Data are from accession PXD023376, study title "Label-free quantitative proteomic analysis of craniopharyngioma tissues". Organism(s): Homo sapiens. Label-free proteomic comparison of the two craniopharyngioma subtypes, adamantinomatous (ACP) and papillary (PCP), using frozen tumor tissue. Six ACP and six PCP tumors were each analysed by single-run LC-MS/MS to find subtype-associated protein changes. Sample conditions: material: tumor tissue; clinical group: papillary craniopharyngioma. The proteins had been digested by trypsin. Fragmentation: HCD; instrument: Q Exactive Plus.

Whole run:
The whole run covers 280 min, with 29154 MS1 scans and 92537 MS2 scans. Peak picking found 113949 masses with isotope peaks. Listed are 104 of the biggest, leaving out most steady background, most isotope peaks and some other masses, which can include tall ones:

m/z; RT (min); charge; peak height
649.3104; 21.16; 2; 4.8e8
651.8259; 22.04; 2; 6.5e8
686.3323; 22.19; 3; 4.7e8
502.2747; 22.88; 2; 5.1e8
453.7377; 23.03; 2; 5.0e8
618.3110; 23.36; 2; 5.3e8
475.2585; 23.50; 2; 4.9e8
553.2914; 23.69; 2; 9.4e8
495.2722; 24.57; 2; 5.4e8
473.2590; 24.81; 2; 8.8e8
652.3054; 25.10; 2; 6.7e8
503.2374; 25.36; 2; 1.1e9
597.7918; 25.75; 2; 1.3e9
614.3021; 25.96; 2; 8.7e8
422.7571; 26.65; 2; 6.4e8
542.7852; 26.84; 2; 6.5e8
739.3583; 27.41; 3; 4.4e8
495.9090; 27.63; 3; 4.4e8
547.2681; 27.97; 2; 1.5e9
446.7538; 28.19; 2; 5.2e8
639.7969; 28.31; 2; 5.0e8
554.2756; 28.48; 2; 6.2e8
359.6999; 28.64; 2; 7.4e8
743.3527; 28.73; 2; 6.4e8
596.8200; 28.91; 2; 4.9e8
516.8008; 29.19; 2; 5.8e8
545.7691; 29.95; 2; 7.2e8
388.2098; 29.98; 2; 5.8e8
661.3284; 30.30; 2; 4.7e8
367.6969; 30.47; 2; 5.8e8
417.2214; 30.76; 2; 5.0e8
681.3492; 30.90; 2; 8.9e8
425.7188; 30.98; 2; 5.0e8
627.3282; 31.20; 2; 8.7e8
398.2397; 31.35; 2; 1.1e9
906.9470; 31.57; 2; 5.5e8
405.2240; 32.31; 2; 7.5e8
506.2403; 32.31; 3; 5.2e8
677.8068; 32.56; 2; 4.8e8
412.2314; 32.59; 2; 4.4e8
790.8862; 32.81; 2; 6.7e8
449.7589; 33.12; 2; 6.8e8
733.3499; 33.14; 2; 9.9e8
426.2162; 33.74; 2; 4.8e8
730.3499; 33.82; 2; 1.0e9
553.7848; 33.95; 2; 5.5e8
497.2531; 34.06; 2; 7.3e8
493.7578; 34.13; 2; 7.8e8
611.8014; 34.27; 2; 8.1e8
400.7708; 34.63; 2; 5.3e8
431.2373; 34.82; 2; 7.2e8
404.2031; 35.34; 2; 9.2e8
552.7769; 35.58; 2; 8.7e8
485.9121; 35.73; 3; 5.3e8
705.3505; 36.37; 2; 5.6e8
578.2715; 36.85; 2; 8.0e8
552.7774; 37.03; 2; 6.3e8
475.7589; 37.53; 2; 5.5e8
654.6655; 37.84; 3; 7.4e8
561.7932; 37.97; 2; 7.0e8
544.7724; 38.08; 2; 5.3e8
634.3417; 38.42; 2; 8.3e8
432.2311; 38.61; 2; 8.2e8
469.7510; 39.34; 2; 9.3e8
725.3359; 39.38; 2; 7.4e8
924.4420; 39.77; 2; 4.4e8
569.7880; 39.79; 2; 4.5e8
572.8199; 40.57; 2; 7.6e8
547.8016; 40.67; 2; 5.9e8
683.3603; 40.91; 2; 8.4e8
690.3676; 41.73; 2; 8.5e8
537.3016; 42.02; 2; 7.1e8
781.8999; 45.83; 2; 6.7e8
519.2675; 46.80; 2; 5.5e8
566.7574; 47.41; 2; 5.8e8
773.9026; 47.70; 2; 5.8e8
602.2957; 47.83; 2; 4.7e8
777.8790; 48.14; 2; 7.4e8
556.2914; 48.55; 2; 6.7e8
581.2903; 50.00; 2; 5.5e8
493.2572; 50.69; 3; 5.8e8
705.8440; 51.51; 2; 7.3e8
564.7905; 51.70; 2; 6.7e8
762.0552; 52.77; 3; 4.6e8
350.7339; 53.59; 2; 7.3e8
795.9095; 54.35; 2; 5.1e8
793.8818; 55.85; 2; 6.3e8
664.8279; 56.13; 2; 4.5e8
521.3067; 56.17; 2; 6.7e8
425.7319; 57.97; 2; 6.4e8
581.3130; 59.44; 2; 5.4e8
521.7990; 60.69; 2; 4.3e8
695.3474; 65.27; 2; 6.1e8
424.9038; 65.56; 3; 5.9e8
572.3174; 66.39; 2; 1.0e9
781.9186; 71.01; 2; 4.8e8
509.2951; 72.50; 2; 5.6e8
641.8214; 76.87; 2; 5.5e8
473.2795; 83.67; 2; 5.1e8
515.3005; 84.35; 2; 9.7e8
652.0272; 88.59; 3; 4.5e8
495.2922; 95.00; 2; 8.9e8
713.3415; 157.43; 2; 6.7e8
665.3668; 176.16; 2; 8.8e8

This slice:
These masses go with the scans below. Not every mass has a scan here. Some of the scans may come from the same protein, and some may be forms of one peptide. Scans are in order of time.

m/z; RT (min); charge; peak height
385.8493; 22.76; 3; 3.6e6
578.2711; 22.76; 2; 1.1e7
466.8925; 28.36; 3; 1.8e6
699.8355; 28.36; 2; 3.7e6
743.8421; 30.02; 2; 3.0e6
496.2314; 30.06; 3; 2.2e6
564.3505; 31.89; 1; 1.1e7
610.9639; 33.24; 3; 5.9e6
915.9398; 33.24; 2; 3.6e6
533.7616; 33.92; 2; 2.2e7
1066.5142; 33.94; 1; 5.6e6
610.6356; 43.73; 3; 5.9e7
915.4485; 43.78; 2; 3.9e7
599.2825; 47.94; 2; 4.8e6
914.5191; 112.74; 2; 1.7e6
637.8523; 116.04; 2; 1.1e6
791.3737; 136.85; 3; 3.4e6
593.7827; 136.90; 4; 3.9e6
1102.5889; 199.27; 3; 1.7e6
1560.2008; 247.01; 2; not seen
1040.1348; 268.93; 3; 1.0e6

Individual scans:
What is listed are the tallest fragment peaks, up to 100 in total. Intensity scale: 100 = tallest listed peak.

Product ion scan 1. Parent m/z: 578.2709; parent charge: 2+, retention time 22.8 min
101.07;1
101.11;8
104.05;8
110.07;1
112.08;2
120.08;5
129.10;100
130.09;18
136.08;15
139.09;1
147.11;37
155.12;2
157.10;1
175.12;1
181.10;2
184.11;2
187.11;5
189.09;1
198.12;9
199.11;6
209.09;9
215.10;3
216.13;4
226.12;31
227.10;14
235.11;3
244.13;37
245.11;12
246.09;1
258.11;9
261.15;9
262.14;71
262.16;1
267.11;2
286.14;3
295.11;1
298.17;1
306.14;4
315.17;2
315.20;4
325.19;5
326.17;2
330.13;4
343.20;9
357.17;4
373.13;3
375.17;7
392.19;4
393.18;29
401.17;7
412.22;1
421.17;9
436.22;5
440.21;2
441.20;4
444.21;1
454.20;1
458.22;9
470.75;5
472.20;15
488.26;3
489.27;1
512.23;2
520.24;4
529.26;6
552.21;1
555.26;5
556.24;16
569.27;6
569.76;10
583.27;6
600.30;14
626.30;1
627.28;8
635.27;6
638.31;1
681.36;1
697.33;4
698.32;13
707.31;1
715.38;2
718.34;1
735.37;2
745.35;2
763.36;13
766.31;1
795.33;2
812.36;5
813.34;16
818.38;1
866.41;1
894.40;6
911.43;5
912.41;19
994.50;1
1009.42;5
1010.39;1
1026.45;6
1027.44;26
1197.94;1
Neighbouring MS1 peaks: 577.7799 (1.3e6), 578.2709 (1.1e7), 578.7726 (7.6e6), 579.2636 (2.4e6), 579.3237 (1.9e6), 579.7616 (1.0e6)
Peaks accounted for: 147.11 y1, 262.14 y2, 393.18 y3, 556.24 y4, 627.28 y5, 698.32 y6, 813.34 y7, 912.41 y8, 1027.44 y9, 244.13 b2, 343.20 b3, 458.22 b4, 529.26 b5, 600.30 b6, 763.36 b7, 894.40 b8, 1009.42 b9, 129.10 y1-H2O, 130.09 y1-NH3, 245.11 y2-NH3, 375.17 y3-H2O, 795.33 y7-H2O, 226.12 b2-H2O, 227.10 b2-NH3, 325.19 b3-H2O, 326.17 b3-NH3, 440.21 b4-H2O, 441.20 b4-NH3, 512.23 b5-NH3, 583.27 b6-NH3, 745.35 b7-H2O, 101.11 a1, 216.13 a2, 315.20 a3, 735.37 a7, 866.41 a8, 569.27 prec-H2O^2, 569.76 prec-NH3^2, 187.11 DV-CO internal, 215.10 DV internal, 235.11 AY internal, 258.11 DAA internal, 267.11 YM-CO internal, 286.14 VDA internal, 295.11 YM internal, 306.14 AAY internal, 330.13 DVD internal, 357.17 VDAA internal, 401.17 DVDA internal, 421.17 DAAY internal, 104.05 Imm-M, 136.08 Imm-Y
Match: KDVDAAYMN(deam)K
Certainty: 0.99

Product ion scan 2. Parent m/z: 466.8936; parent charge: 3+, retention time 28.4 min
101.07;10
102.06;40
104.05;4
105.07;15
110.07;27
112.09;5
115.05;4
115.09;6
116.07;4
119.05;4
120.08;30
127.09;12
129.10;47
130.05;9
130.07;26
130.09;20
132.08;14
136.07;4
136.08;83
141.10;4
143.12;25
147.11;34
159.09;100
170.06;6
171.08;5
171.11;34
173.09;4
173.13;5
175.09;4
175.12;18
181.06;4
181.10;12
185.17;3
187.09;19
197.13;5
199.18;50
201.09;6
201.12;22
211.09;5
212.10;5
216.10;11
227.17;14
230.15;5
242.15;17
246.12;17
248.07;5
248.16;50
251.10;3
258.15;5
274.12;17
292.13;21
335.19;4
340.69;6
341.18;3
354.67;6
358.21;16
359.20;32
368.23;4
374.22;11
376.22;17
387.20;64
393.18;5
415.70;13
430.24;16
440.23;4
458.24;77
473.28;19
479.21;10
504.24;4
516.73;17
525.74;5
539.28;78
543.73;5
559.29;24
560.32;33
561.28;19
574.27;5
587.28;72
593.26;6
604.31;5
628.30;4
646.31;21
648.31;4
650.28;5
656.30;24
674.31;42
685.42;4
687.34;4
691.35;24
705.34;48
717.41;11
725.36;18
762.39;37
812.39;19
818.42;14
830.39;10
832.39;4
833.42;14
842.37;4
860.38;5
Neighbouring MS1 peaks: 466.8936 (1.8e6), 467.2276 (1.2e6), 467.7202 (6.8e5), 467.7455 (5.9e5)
Peaks accounted for: 147.11 y1, 248.16 y2, 376.22 y3, 539.28 y4, 725.36 y5, 812.39 y6, 258.15 b2, 387.20 b3, 458.24 b4, 587.28 b5, 674.31 b6, 860.38 b7, 129.10 y1-H2O, 130.09 y1-NH3, 230.15 y2-H2O, 116.07 y2-NH3^2, 358.21 y3-H2O, 359.20 y3-NH3, 354.67 y5-NH3^2, 440.23 b4-H2O, 656.30 b6-H2O, 842.37 b7-H2O, 430.24 a4, 646.31 a6, 832.39 a7, 173.09 EA-CO internal, 201.09 EA internal, 246.12 SW-CO internal, 274.12 SW internal, 292.13 YQ internal, 393.18 YQT internal, 101.07 Imm-Q, 102.06 Imm-E, 112.09 Imm-R-NH3, 136.08 Imm-Y, 159.09 Imm-W
Match: RTEAESWYQTK
Certainty: 0.99

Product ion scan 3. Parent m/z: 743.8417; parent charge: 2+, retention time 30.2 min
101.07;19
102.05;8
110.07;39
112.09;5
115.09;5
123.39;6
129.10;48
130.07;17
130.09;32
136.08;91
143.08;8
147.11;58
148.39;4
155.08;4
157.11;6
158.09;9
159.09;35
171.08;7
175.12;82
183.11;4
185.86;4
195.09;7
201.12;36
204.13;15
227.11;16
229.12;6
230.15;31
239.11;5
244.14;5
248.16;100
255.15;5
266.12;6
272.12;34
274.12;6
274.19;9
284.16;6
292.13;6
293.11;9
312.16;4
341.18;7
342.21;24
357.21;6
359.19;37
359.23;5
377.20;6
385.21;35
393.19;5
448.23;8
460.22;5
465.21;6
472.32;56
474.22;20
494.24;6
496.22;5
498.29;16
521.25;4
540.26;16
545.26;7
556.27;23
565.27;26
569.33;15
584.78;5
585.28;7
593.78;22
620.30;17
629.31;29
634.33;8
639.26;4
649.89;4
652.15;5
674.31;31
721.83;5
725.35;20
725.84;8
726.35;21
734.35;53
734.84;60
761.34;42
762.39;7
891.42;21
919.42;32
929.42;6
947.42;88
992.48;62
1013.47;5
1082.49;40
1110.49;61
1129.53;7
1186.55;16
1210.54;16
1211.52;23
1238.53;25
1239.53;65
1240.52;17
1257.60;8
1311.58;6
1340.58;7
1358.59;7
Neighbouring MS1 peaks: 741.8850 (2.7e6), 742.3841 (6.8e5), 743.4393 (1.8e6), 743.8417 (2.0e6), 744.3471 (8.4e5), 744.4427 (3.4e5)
Peaks accounted for: 147.11 y1, 248.16 y2, 377.20 y3, 540.26 y4, 726.35 y5, 1013.47 y8, 244.14 b2, 545.26 b5, 674.31 b6, 761.34 b7, 947.42 b8, 1110.49 b9, 1239.53 b10, 1340.58 b11, 129.10 y1-H2O, 130.09 y1-NH3, 230.15 y2-H2O, 359.19 y3-H2O, 227.11 b2-NH3, 929.42 b8-H2O, 465.21 b8-H2O^2, 919.42 a8, 1082.49 a9, 734.84 prec-H2O^2, 274.12 SW internal, 293.11 YQ(deam) internal, 102.05 Imm-E, 112.09 Imm-R-NH3, 136.08 Imm-Y, 159.09 Imm-W
Match: SRTEAESWYQ(deam)TK
Certainty: 0.99

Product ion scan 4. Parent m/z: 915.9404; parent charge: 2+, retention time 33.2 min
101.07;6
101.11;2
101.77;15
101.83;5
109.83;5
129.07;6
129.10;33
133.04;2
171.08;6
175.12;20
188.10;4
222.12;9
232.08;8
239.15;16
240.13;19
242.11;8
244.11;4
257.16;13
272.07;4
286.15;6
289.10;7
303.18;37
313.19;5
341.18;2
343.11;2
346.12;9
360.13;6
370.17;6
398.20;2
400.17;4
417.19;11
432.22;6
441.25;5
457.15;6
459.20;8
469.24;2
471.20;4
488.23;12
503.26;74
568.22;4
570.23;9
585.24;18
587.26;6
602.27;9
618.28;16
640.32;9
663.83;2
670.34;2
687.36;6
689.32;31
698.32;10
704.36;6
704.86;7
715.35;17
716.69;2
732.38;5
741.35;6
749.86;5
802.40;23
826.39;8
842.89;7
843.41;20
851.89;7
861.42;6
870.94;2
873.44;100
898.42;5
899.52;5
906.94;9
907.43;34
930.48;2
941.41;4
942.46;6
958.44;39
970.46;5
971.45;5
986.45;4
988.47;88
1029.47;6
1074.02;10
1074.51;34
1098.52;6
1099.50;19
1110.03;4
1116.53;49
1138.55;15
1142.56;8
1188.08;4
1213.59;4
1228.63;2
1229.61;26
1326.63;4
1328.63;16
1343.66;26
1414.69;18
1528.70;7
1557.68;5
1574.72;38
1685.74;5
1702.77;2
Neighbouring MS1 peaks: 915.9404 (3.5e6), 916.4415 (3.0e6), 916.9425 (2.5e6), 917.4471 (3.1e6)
Peaks accounted for: 175.12 y1, 303.18 y2, 432.22 y3, 503.26 y4, 618.28 y5, 689.32 y6, 802.40 y7, 873.44 y8, 988.47 y9, 1116.53 y10, 1229.61 y11, 1343.66 y12, 1414.69 y13, 1574.72 y14, 1702.77 y15, 851.89 y15^2, 257.16 b2, 417.19 b3, 488.23 b4, 602.27 b5, 715.35 b6, 843.41 b7, 958.44 b8, 1029.47 b9, 1142.56 b10, 1213.59 b11, 1328.63 b12, 1528.70 b14, 286.15 y2-NH3, 970.46 y9-H2O, 971.45 y9-NH3, 1098.52 y10-H2O, 1099.50 y10-NH3, 1326.63 y12-NH3, 1685.74 y15-NH3, 842.89 y15-H2O^2, 239.15 b2-H2O, 240.13 b2-NH3, 400.17 b3-NH3, 471.20 b4-NH3, 585.24 b5-NH3, 698.32 b6-NH3, 826.39 b7-NH3, 941.41 b8-NH3, 101.11 a1, 687.36 a6, 907.43 prec-NH3^2, 232.08 C(cam)A internal, 289.10 QC(cam) internal, 346.12 C(cam)AN internal, 360.13 QC(cam)A internal, 459.20 C(cam)ANL internal, 101.07 Imm-Q, 133.04 Imm-C(cam)
Match: KQC(cam)ANLQN(deam)AIADAEQR
Certainty: 0.99

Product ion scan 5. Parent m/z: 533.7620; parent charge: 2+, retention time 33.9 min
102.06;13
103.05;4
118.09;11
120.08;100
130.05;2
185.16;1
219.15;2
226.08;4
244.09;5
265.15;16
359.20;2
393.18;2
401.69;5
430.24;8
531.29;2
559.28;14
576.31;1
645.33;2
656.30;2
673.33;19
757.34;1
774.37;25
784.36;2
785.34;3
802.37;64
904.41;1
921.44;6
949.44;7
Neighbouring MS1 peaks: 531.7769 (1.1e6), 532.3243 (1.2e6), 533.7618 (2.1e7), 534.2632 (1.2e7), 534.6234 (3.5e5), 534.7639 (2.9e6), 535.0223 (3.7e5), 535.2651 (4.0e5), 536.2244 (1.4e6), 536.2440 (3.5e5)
Peaks accounted for: 118.09 y1, 265.15 y2, 359.20 b3, 430.24 b4, 559.28 b5, 673.33 b6, 802.37 b7, 401.69 b7^2, 949.44 b8, 656.30 b6-NH3, 784.36 b7-H2O, 785.34 b7-NH3, 393.18 b7-NH3^2, 531.29 a5, 774.37 a7, 921.44 a8, 226.08 EN-H2O internal, 244.09 EN internal, 102.06 Imm-E, 120.08 Imm-F
Match: RTTAENEFV
Certainty: 0.99

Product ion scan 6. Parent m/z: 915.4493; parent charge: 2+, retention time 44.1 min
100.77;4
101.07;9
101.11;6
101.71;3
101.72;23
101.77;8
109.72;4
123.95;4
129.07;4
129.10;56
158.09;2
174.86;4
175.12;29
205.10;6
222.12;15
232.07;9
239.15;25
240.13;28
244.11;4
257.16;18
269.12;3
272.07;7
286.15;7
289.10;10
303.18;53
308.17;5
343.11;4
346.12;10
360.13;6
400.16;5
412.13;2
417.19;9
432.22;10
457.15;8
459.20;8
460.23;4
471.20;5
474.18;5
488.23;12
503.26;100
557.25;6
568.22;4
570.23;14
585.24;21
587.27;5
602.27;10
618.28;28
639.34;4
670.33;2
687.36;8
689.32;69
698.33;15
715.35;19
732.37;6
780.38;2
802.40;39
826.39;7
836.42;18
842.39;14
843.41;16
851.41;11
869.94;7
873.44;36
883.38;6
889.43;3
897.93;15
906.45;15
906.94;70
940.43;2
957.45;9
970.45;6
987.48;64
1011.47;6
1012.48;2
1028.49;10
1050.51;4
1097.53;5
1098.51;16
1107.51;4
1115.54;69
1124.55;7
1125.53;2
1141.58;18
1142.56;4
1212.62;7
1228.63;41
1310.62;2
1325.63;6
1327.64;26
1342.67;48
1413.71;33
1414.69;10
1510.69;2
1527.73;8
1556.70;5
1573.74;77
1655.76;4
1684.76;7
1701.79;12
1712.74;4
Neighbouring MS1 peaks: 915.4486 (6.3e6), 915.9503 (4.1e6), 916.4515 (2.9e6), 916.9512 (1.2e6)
Against scan 4, the neutral mass is about 0.98 Da lighter. The peaks in common include that scan's y1, y2, y3, y4, y5, y6, y7 and y8. Moved by the same mass: that scan's b8 to 957.45, b9 to 1028.49, b10 to 1141.58, b11 to 1212.62, b12 to 1327.64.
Peaks accounted for: 175.12 y1, 303.18 y2, 432.22 y3, 503.26 y4, 618.28 y5, 689.32 y6, 802.40 y7, 873.44 y8, 987.48 y9, 1115.54 y10, 1228.63 y11, 1342.67 y12, 1413.71 y13, 1573.74 y14, 1701.79 y15, 851.41 y15^2, 257.16 b2, 417.19 b3, 488.23 b4, 602.27 b5, 715.35 b6, 843.41 b7, 957.45 b8, 1028.49 b9, 1141.58 b10, 1212.62 b11, 1327.64 b12, 1527.73 b14, 158.09 y1-NH3, 286.15 y2-NH3, 970.45 y9-NH3, 1097.53 y10-H2O, 1098.51 y10-NH3, 1325.63 y12-NH3, 1556.70 y14-NH3, 1684.76 y15-NH3, 842.39 y15-H2O^2, 239.15 b2-H2O, 240.13 b2-NH3, 400.16 b3-NH3, 471.20 b4-NH3, 585.24 b5-NH3, 698.33 b6-NH3, 826.39 b7-NH3, 940.43 b8-NH3, 1011.47 b9-NH3, 1124.55 b10-NH3, 1310.62 b12-NH3, 1510.69 b14-NH3, 101.11 a1, 460.23 a4, 687.36 a6, 906.45 prec-H2O^2, 906.94 prec-NH3^2, 232.07 C(cam)A internal, 289.10 QC(cam) internal, 346.12 C(cam)AN internal, 360.13 QC(cam)A internal, 459.20 C(cam)ANL internal, 474.18 QC(cam)AN internal, 101.07 Imm-Q
Match: KQC(cam)ANLQNAIADAEQR
Certainty: 0.99

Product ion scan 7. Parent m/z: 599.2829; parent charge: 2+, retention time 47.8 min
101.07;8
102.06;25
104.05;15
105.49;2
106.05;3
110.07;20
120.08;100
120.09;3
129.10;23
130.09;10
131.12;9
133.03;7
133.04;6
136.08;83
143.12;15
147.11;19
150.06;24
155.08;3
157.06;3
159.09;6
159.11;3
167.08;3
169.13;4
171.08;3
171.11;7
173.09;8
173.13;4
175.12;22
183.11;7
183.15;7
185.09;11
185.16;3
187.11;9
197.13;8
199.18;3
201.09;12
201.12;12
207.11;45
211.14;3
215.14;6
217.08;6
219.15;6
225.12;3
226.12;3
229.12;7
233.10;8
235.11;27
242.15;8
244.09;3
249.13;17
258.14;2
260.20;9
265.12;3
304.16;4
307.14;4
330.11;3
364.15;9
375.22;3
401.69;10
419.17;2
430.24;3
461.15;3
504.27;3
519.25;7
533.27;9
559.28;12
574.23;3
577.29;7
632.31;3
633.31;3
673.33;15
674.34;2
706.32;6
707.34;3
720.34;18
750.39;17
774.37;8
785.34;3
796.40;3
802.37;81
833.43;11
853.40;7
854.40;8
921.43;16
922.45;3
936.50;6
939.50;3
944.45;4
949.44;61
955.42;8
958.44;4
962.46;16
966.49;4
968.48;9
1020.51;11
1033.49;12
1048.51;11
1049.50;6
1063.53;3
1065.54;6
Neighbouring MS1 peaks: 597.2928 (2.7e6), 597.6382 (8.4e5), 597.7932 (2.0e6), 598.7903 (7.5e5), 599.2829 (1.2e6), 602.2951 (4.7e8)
Relative to scan 5, the neutral mass is about 131.04 Da heavier. The peaks in common include scan 5's b4, b5, b6, b7, b7^2 and b8. Shifted by that mass: that scan's y1 to 249.13 (y2 here).
Peaks accounted for: 150.06 y1, 249.13 y2, 430.24 b4, 559.28 b5, 673.33 b6, 802.37 b7, 401.69 b7^2, 949.44 b8, 1048.51 b9, 785.34 b7-NH3, 774.37 a7, 921.43 a8, 1020.51 a9, 102.06 Imm-E, 104.05 Imm-M, 120.08 Imm-F
Match: RTTAENEFVM
Certainty: 0.99

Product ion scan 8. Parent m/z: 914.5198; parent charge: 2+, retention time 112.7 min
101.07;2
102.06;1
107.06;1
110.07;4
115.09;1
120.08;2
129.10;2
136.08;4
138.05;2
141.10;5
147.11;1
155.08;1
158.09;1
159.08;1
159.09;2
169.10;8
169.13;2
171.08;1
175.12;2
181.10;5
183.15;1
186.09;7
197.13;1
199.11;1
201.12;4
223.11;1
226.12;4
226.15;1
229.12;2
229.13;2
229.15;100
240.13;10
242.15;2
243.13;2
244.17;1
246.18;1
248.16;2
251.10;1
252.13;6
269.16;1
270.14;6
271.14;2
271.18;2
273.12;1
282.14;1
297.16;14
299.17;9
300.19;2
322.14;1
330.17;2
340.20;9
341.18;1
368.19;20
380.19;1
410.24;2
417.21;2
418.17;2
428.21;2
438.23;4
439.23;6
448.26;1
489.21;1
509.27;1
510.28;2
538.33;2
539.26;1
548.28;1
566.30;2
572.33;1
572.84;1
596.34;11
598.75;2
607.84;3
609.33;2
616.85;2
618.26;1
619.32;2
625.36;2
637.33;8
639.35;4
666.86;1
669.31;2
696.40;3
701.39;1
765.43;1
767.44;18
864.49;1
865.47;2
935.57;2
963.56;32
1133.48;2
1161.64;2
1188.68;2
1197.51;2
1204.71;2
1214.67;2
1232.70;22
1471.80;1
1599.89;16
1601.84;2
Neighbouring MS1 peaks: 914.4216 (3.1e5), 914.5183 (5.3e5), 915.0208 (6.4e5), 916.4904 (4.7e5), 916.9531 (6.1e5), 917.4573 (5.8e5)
Peaks accounted for: 229.15 y2, 300.19 y3, 596.34 y7, 865.47 y10, 226.15 b2, 538.33 b6, 625.36 b7, 696.40 b8, 767.44 b9, 864.49 b10, 963.56 b11, 1161.64 b13, 1232.70 b14, 616.85 b14^2, 1471.80 b17, 1599.89 b19, 572.33 b13-H2O^2, 1214.67 b14-H2O, 607.84 b14-H2O^2, 935.57 a11, 141.10 PA-CO internal, 159.08 SA internal, 169.10 PA internal, 169.13 PV-CO internal, 181.10 PT-H2O internal, 197.13 PV internal, 199.11 PT internal, 201.12 LS internal, 226.12 GAP internal, 240.13 PAA internal, 242.15 AGL internal, 252.13 PTA-H2O internal, 270.14 PTA internal, 271.14 AAGA internal, 297.16 PAAG internal, 368.19 PAAGA internal, 410.24 PAAGL internal, 438.23 PTAPA internal, 572.84 b13-H2O^2 M+1
Match: KPAAGLSAAPVPTAPAAGAPL
Certainty: 0.99

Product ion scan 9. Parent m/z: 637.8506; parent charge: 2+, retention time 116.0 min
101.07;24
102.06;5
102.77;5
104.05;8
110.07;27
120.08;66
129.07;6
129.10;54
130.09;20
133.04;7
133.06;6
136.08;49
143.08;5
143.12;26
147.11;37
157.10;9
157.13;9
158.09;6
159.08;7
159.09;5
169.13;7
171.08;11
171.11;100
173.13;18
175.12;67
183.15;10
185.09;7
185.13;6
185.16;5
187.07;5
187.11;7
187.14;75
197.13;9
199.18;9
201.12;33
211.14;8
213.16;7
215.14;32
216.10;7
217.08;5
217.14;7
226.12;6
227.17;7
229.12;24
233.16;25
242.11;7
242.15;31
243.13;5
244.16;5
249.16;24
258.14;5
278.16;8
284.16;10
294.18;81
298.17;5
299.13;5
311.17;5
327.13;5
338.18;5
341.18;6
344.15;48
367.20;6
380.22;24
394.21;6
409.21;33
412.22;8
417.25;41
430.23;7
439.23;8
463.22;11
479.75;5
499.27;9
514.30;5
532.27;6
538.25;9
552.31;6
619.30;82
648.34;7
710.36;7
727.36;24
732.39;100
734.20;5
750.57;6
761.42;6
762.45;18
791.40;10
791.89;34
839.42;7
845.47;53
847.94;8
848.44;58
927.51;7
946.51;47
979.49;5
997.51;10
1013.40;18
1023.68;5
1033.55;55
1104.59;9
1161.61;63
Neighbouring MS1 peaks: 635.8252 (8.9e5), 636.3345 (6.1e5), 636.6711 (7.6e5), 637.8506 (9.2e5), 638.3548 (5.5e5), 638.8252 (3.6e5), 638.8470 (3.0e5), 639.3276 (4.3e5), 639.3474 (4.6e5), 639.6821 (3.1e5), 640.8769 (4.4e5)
Peaks accounted for: 175.12 y1, 417.25 y3, 532.27 y4, 619.30 y5, 732.39 y6, 845.47 y7, 946.51 y8, 1033.55 y9, 1104.59 y10, 1161.61 y11, 171.11 b2, 242.15 b3, 430.23 b5, 158.09 y1-NH3, 311.17 b4-H2O, 412.22 b5-H2O, 143.12 a2, 216.10 GAS internal, 102.06 Imm-E
Match: IGASTLLSDIER
Certainty: 0.99

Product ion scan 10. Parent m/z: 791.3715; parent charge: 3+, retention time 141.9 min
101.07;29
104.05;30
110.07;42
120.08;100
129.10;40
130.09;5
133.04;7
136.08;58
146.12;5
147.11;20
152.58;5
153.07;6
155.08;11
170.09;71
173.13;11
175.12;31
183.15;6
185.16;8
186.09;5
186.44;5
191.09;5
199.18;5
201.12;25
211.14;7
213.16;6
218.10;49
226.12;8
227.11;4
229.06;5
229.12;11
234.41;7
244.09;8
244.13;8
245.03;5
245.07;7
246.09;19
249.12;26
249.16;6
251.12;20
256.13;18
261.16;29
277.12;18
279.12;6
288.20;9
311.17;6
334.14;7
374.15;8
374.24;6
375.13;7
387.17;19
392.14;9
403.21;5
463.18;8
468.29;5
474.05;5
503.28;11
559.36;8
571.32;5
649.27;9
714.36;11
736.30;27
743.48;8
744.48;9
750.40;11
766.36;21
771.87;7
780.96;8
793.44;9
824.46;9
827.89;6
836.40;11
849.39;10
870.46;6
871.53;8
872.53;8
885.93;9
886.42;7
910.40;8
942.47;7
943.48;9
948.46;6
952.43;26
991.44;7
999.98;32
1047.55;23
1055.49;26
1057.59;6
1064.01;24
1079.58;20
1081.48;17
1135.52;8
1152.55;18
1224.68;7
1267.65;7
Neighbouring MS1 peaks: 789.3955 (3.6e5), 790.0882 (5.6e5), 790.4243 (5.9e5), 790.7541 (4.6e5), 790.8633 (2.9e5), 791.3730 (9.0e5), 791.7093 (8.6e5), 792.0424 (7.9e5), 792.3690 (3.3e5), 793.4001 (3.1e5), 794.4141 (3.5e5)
Peaks accounted for: 147.11 y1, 261.16 y2, 374.24 y3, 503.28 y4, 910.40 y7, 1152.55 y9, 714.36 y11^2, 771.87 y12^2, 836.40 y13^2, 885.93 y14^2, 942.47 y15^2, 999.98 y16^2, 1064.01 y17^2, 246.09 b2, 374.15 b3, 129.10 y1-H2O, 130.09 y1-NH3, 244.13 y2-NH3, 1135.52 y9-NH3, 827.89 y13-NH3^2, 1055.49 y17-NH3^2, 229.06 b2-NH3, 218.10 a2, 375.13 MQD internal, 392.14 EDF internal, 101.07 Imm-Q, 104.05 Imm-M, 120.08 Imm-F, 136.08 Imm-Y
Match: NMQDLVEDFKNKYEDEINK
Certainty: 0.99

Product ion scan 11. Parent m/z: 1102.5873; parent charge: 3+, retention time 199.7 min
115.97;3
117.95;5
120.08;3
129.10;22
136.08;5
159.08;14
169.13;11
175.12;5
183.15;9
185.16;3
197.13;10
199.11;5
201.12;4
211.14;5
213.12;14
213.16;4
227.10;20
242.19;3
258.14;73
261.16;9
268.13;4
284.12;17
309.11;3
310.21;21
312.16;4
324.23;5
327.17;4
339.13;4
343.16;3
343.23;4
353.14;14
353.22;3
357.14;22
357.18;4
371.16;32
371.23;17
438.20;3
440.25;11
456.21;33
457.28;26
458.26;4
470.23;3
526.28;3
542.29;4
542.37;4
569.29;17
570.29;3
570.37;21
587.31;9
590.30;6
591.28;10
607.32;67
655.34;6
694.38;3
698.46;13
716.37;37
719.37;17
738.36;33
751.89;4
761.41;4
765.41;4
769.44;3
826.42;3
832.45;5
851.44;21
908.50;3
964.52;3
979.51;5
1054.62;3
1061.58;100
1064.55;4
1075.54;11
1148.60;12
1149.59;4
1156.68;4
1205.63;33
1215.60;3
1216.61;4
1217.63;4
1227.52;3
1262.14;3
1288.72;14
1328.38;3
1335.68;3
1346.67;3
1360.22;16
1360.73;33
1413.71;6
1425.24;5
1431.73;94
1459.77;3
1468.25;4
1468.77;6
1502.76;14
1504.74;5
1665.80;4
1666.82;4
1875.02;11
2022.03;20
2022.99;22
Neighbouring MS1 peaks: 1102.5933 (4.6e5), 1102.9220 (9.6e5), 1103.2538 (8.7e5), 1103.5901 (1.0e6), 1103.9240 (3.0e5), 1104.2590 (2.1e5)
Peaks accounted for: 175.12 y1, 607.32 y5, 738.36 y6, 851.44 y7, 964.52 y8, 1061.58 y9, 1148.60 y10, 1205.63 y11, 1431.73 y13, 716.37 y13^2, 1502.76 y14, 751.89 y14^2, 2022.03 y19, 1075.54 y20^2, 1360.22 y25^2, 1468.25 y27^2, 159.08 b2, 258.14 b3, 371.23 b4, 458.26 b5, 587.31 b6, 1156.68 b11, 1875.02 b18, 590.30 y5-NH3, 1413.71 y13-H2O, 1459.77 y27-NH3^2, 353.22 b4-H2O, 440.25 b5-H2O, 569.29 b6-H2O, 765.41 b8-H2O, 1425.24 b28-H2O^2, 343.23 a4, 169.13 PV-CO internal, 183.15 PI-CO internal, 185.16 VL-CO internal, 197.13 PV internal, 199.11 EP-CO internal, 201.12 LS internal, 211.14 PI internal, 213.16 VL internal, 227.10 EP internal, 242.19 LK internal, 261.16 LF internal, 284.12 PEG internal, 310.21 PVL internal, 324.23 PIL internal, 357.18 PSTA internal, 371.16 PEGS internal, 457.28 PVLF internal, 591.28 PSTAYA internal, 698.46 PVLFLK internal, 120.08 Imm-F, 136.08 Imm-Y, 1360.73 y25^2 M+1
Match: SAVLSEPVLFLKPSTAYAPEGSPILMPAYTR
Certainty: 0.99

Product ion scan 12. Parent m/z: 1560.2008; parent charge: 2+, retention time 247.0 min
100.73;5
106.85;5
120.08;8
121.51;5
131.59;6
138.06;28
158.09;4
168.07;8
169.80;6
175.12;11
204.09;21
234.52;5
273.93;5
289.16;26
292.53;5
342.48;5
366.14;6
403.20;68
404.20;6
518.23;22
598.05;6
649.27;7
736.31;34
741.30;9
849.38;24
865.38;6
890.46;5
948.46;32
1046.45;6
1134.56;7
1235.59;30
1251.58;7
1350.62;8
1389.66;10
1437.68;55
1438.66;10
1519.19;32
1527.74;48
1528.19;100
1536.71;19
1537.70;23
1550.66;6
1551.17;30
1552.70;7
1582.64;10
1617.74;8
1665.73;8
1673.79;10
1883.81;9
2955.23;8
Peaks accounted for: 175.12 y1, 289.16 y2, 403.20 y3, 518.23 y4, 649.27 y5, 736.31 y6, 849.38 y7, 948.46 y8, 1134.56 y10, 1235.59 y11, 1350.62 y12, 1437.68 y13, 1536.71 y14, 1673.79 y15, 741.30 b6, 1582.64 b13, 1883.81 b16, 158.09 y1-NH3, 1617.74 b14-CH4SO, 1551.17 prec-NH3^2, 120.08 Imm-F
Match: MFFDAELSQM(ox)QTHVSDTSVVLSMDNNR selected as M+1
Certainty: 0.95

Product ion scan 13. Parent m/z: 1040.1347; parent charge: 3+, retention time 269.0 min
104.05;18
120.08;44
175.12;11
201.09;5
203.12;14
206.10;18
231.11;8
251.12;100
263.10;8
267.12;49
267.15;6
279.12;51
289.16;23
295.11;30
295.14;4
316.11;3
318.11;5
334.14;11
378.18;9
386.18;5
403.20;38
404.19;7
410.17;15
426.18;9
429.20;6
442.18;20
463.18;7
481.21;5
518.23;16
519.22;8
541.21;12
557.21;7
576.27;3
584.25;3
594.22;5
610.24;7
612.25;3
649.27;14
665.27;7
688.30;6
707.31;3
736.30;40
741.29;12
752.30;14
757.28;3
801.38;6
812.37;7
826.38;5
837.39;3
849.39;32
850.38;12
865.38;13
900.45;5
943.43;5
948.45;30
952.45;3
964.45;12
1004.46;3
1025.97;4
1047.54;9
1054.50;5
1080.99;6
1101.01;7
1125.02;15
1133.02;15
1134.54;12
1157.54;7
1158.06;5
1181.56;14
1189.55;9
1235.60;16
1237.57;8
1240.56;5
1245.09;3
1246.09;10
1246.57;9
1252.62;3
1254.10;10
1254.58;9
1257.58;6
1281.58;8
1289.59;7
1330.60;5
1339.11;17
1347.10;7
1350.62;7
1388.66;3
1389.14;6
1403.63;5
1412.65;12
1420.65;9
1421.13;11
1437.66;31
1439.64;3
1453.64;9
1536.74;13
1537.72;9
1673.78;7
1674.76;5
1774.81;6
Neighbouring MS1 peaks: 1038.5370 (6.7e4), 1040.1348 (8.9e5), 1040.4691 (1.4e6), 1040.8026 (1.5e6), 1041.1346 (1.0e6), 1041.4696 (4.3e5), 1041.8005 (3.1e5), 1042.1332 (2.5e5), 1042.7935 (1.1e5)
Peaks accounted for: 175.12 y1, 289.16 y2, 403.20 y3, 518.23 y4, 649.27 y5, 736.30 y6, 849.39 y7, 948.45 y8, 1047.54 y9, 1134.54 y10, 1235.60 y11, 1350.62 y12, 1437.66 y13, 1536.74 y14, 1673.78 y15, 837.39 y15^2, 1774.81 y16, 1125.02 y20^2, 1181.56 y21^2, 1246.09 y22^2, 1281.58 y23^2, 1339.11 y24^2, 1412.65 y25^2, 295.11 b2, 442.18 b3, 557.21 b4, 757.28 b6, 386.18 y3-NH3, 1420.65 y13-NH3, 943.43 y17-NH3^2, 1237.57 y22-NH3^2, 1330.60 y24-NH3^2, 1403.63 y25-H2O^2, 231.11 b2-CH4SO, 378.18 b3-CH4SO, 610.24 b5-H2O, 267.12 a2, 201.09 AE internal, 263.10 FD internal, 267.15 FF-CO internal, 295.14 FF internal, 316.11 DAE internal, 334.14 FDA internal, 410.17 FFD internal, 429.20 DAEL internal, 463.18 FDAE internal, 481.21 FFDA internal, 104.05 Imm-M, 120.08 Imm-F
Match: M(ox)FFDAELSQMQTHVSDTSVVLSMDNNR
Certainty: 0.50
Other candidates: MFFDAELSQM(ox)QTHVSDTSVVLSMDNNR [0.45]
Positional isomers that this scan does not fully resolve.

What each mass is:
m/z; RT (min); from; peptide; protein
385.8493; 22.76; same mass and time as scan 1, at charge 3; KDVDAAYMN(deam)K; KRT5 (or a close relative)
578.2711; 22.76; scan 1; KDVDAAYMN(deam)K; KRT5 (or a close relative)
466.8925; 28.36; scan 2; RTEAESWYQTK; KRT5 (or a close relative)
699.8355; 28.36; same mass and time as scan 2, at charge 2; RTEAESWYQTK; KRT5 (or a close relative)
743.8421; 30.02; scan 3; SRTEAESWYQ(deam)TK; KRT5 (or a close relative)
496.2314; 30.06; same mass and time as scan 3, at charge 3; SRTEAESWYQ(deam)TK; KRT5 (or a close relative)
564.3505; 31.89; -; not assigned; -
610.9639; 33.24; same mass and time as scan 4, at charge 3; KQC(cam)ANLQN(deam)AIADAEQR; KRT5 (or a close relative)
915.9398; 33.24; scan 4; KQC(cam)ANLQN(deam)AIADAEQR; KRT5 (or a close relative)
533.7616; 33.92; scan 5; RTTAENEFV; KRT5 (or a close relative)
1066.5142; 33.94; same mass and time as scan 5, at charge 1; RTTAENEFV; KRT5 (or a close relative)
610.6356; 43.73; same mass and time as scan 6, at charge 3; KQC(cam)ANLQNAIADAEQR; KRT5 (or a close relative)
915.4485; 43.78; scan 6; KQC(cam)ANLQNAIADAEQR; KRT5 (or a close relative)
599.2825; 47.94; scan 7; RTTAENEFVM; KRT5 (or a close relative)
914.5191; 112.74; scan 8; KPAAGLSAAPVPTAPAAGAPL; RTN4
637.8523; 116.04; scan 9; IGASTLLSDIER; DERA
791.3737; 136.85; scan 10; NMQDLVEDFKNKYEDEINK; KRT5 (or a close relative)
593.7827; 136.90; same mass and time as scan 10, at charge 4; NMQDLVEDFKNKYEDEINK; KRT5 (or a close relative)
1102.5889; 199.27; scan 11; SAVLSEPVLFLKPSTAYAPEGSPILMPAYTR; FAHD1
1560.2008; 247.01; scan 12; MFFDAELSQM(ox)QTHVSDTSVVLSMDNNR selected as M+1; KRT5 (or a close relative)
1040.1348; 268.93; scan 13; M(ox)FFDAELSQMQTHVSDTSVVLSMDNNR (site uncertain); KRT5 (or a close relative)

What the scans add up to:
- Scans 1, 2, 3, 4, 5, 6, 7, 10, 12 and 13: 8 peptides of Keratin, type II cytoskeletal 5 (KRT5, P13647). These scans cover residues 246-274, 277-286, 305-331, 353-364 and 405-420 of its 590 residues. 2 of the peptides could also come from a close relative.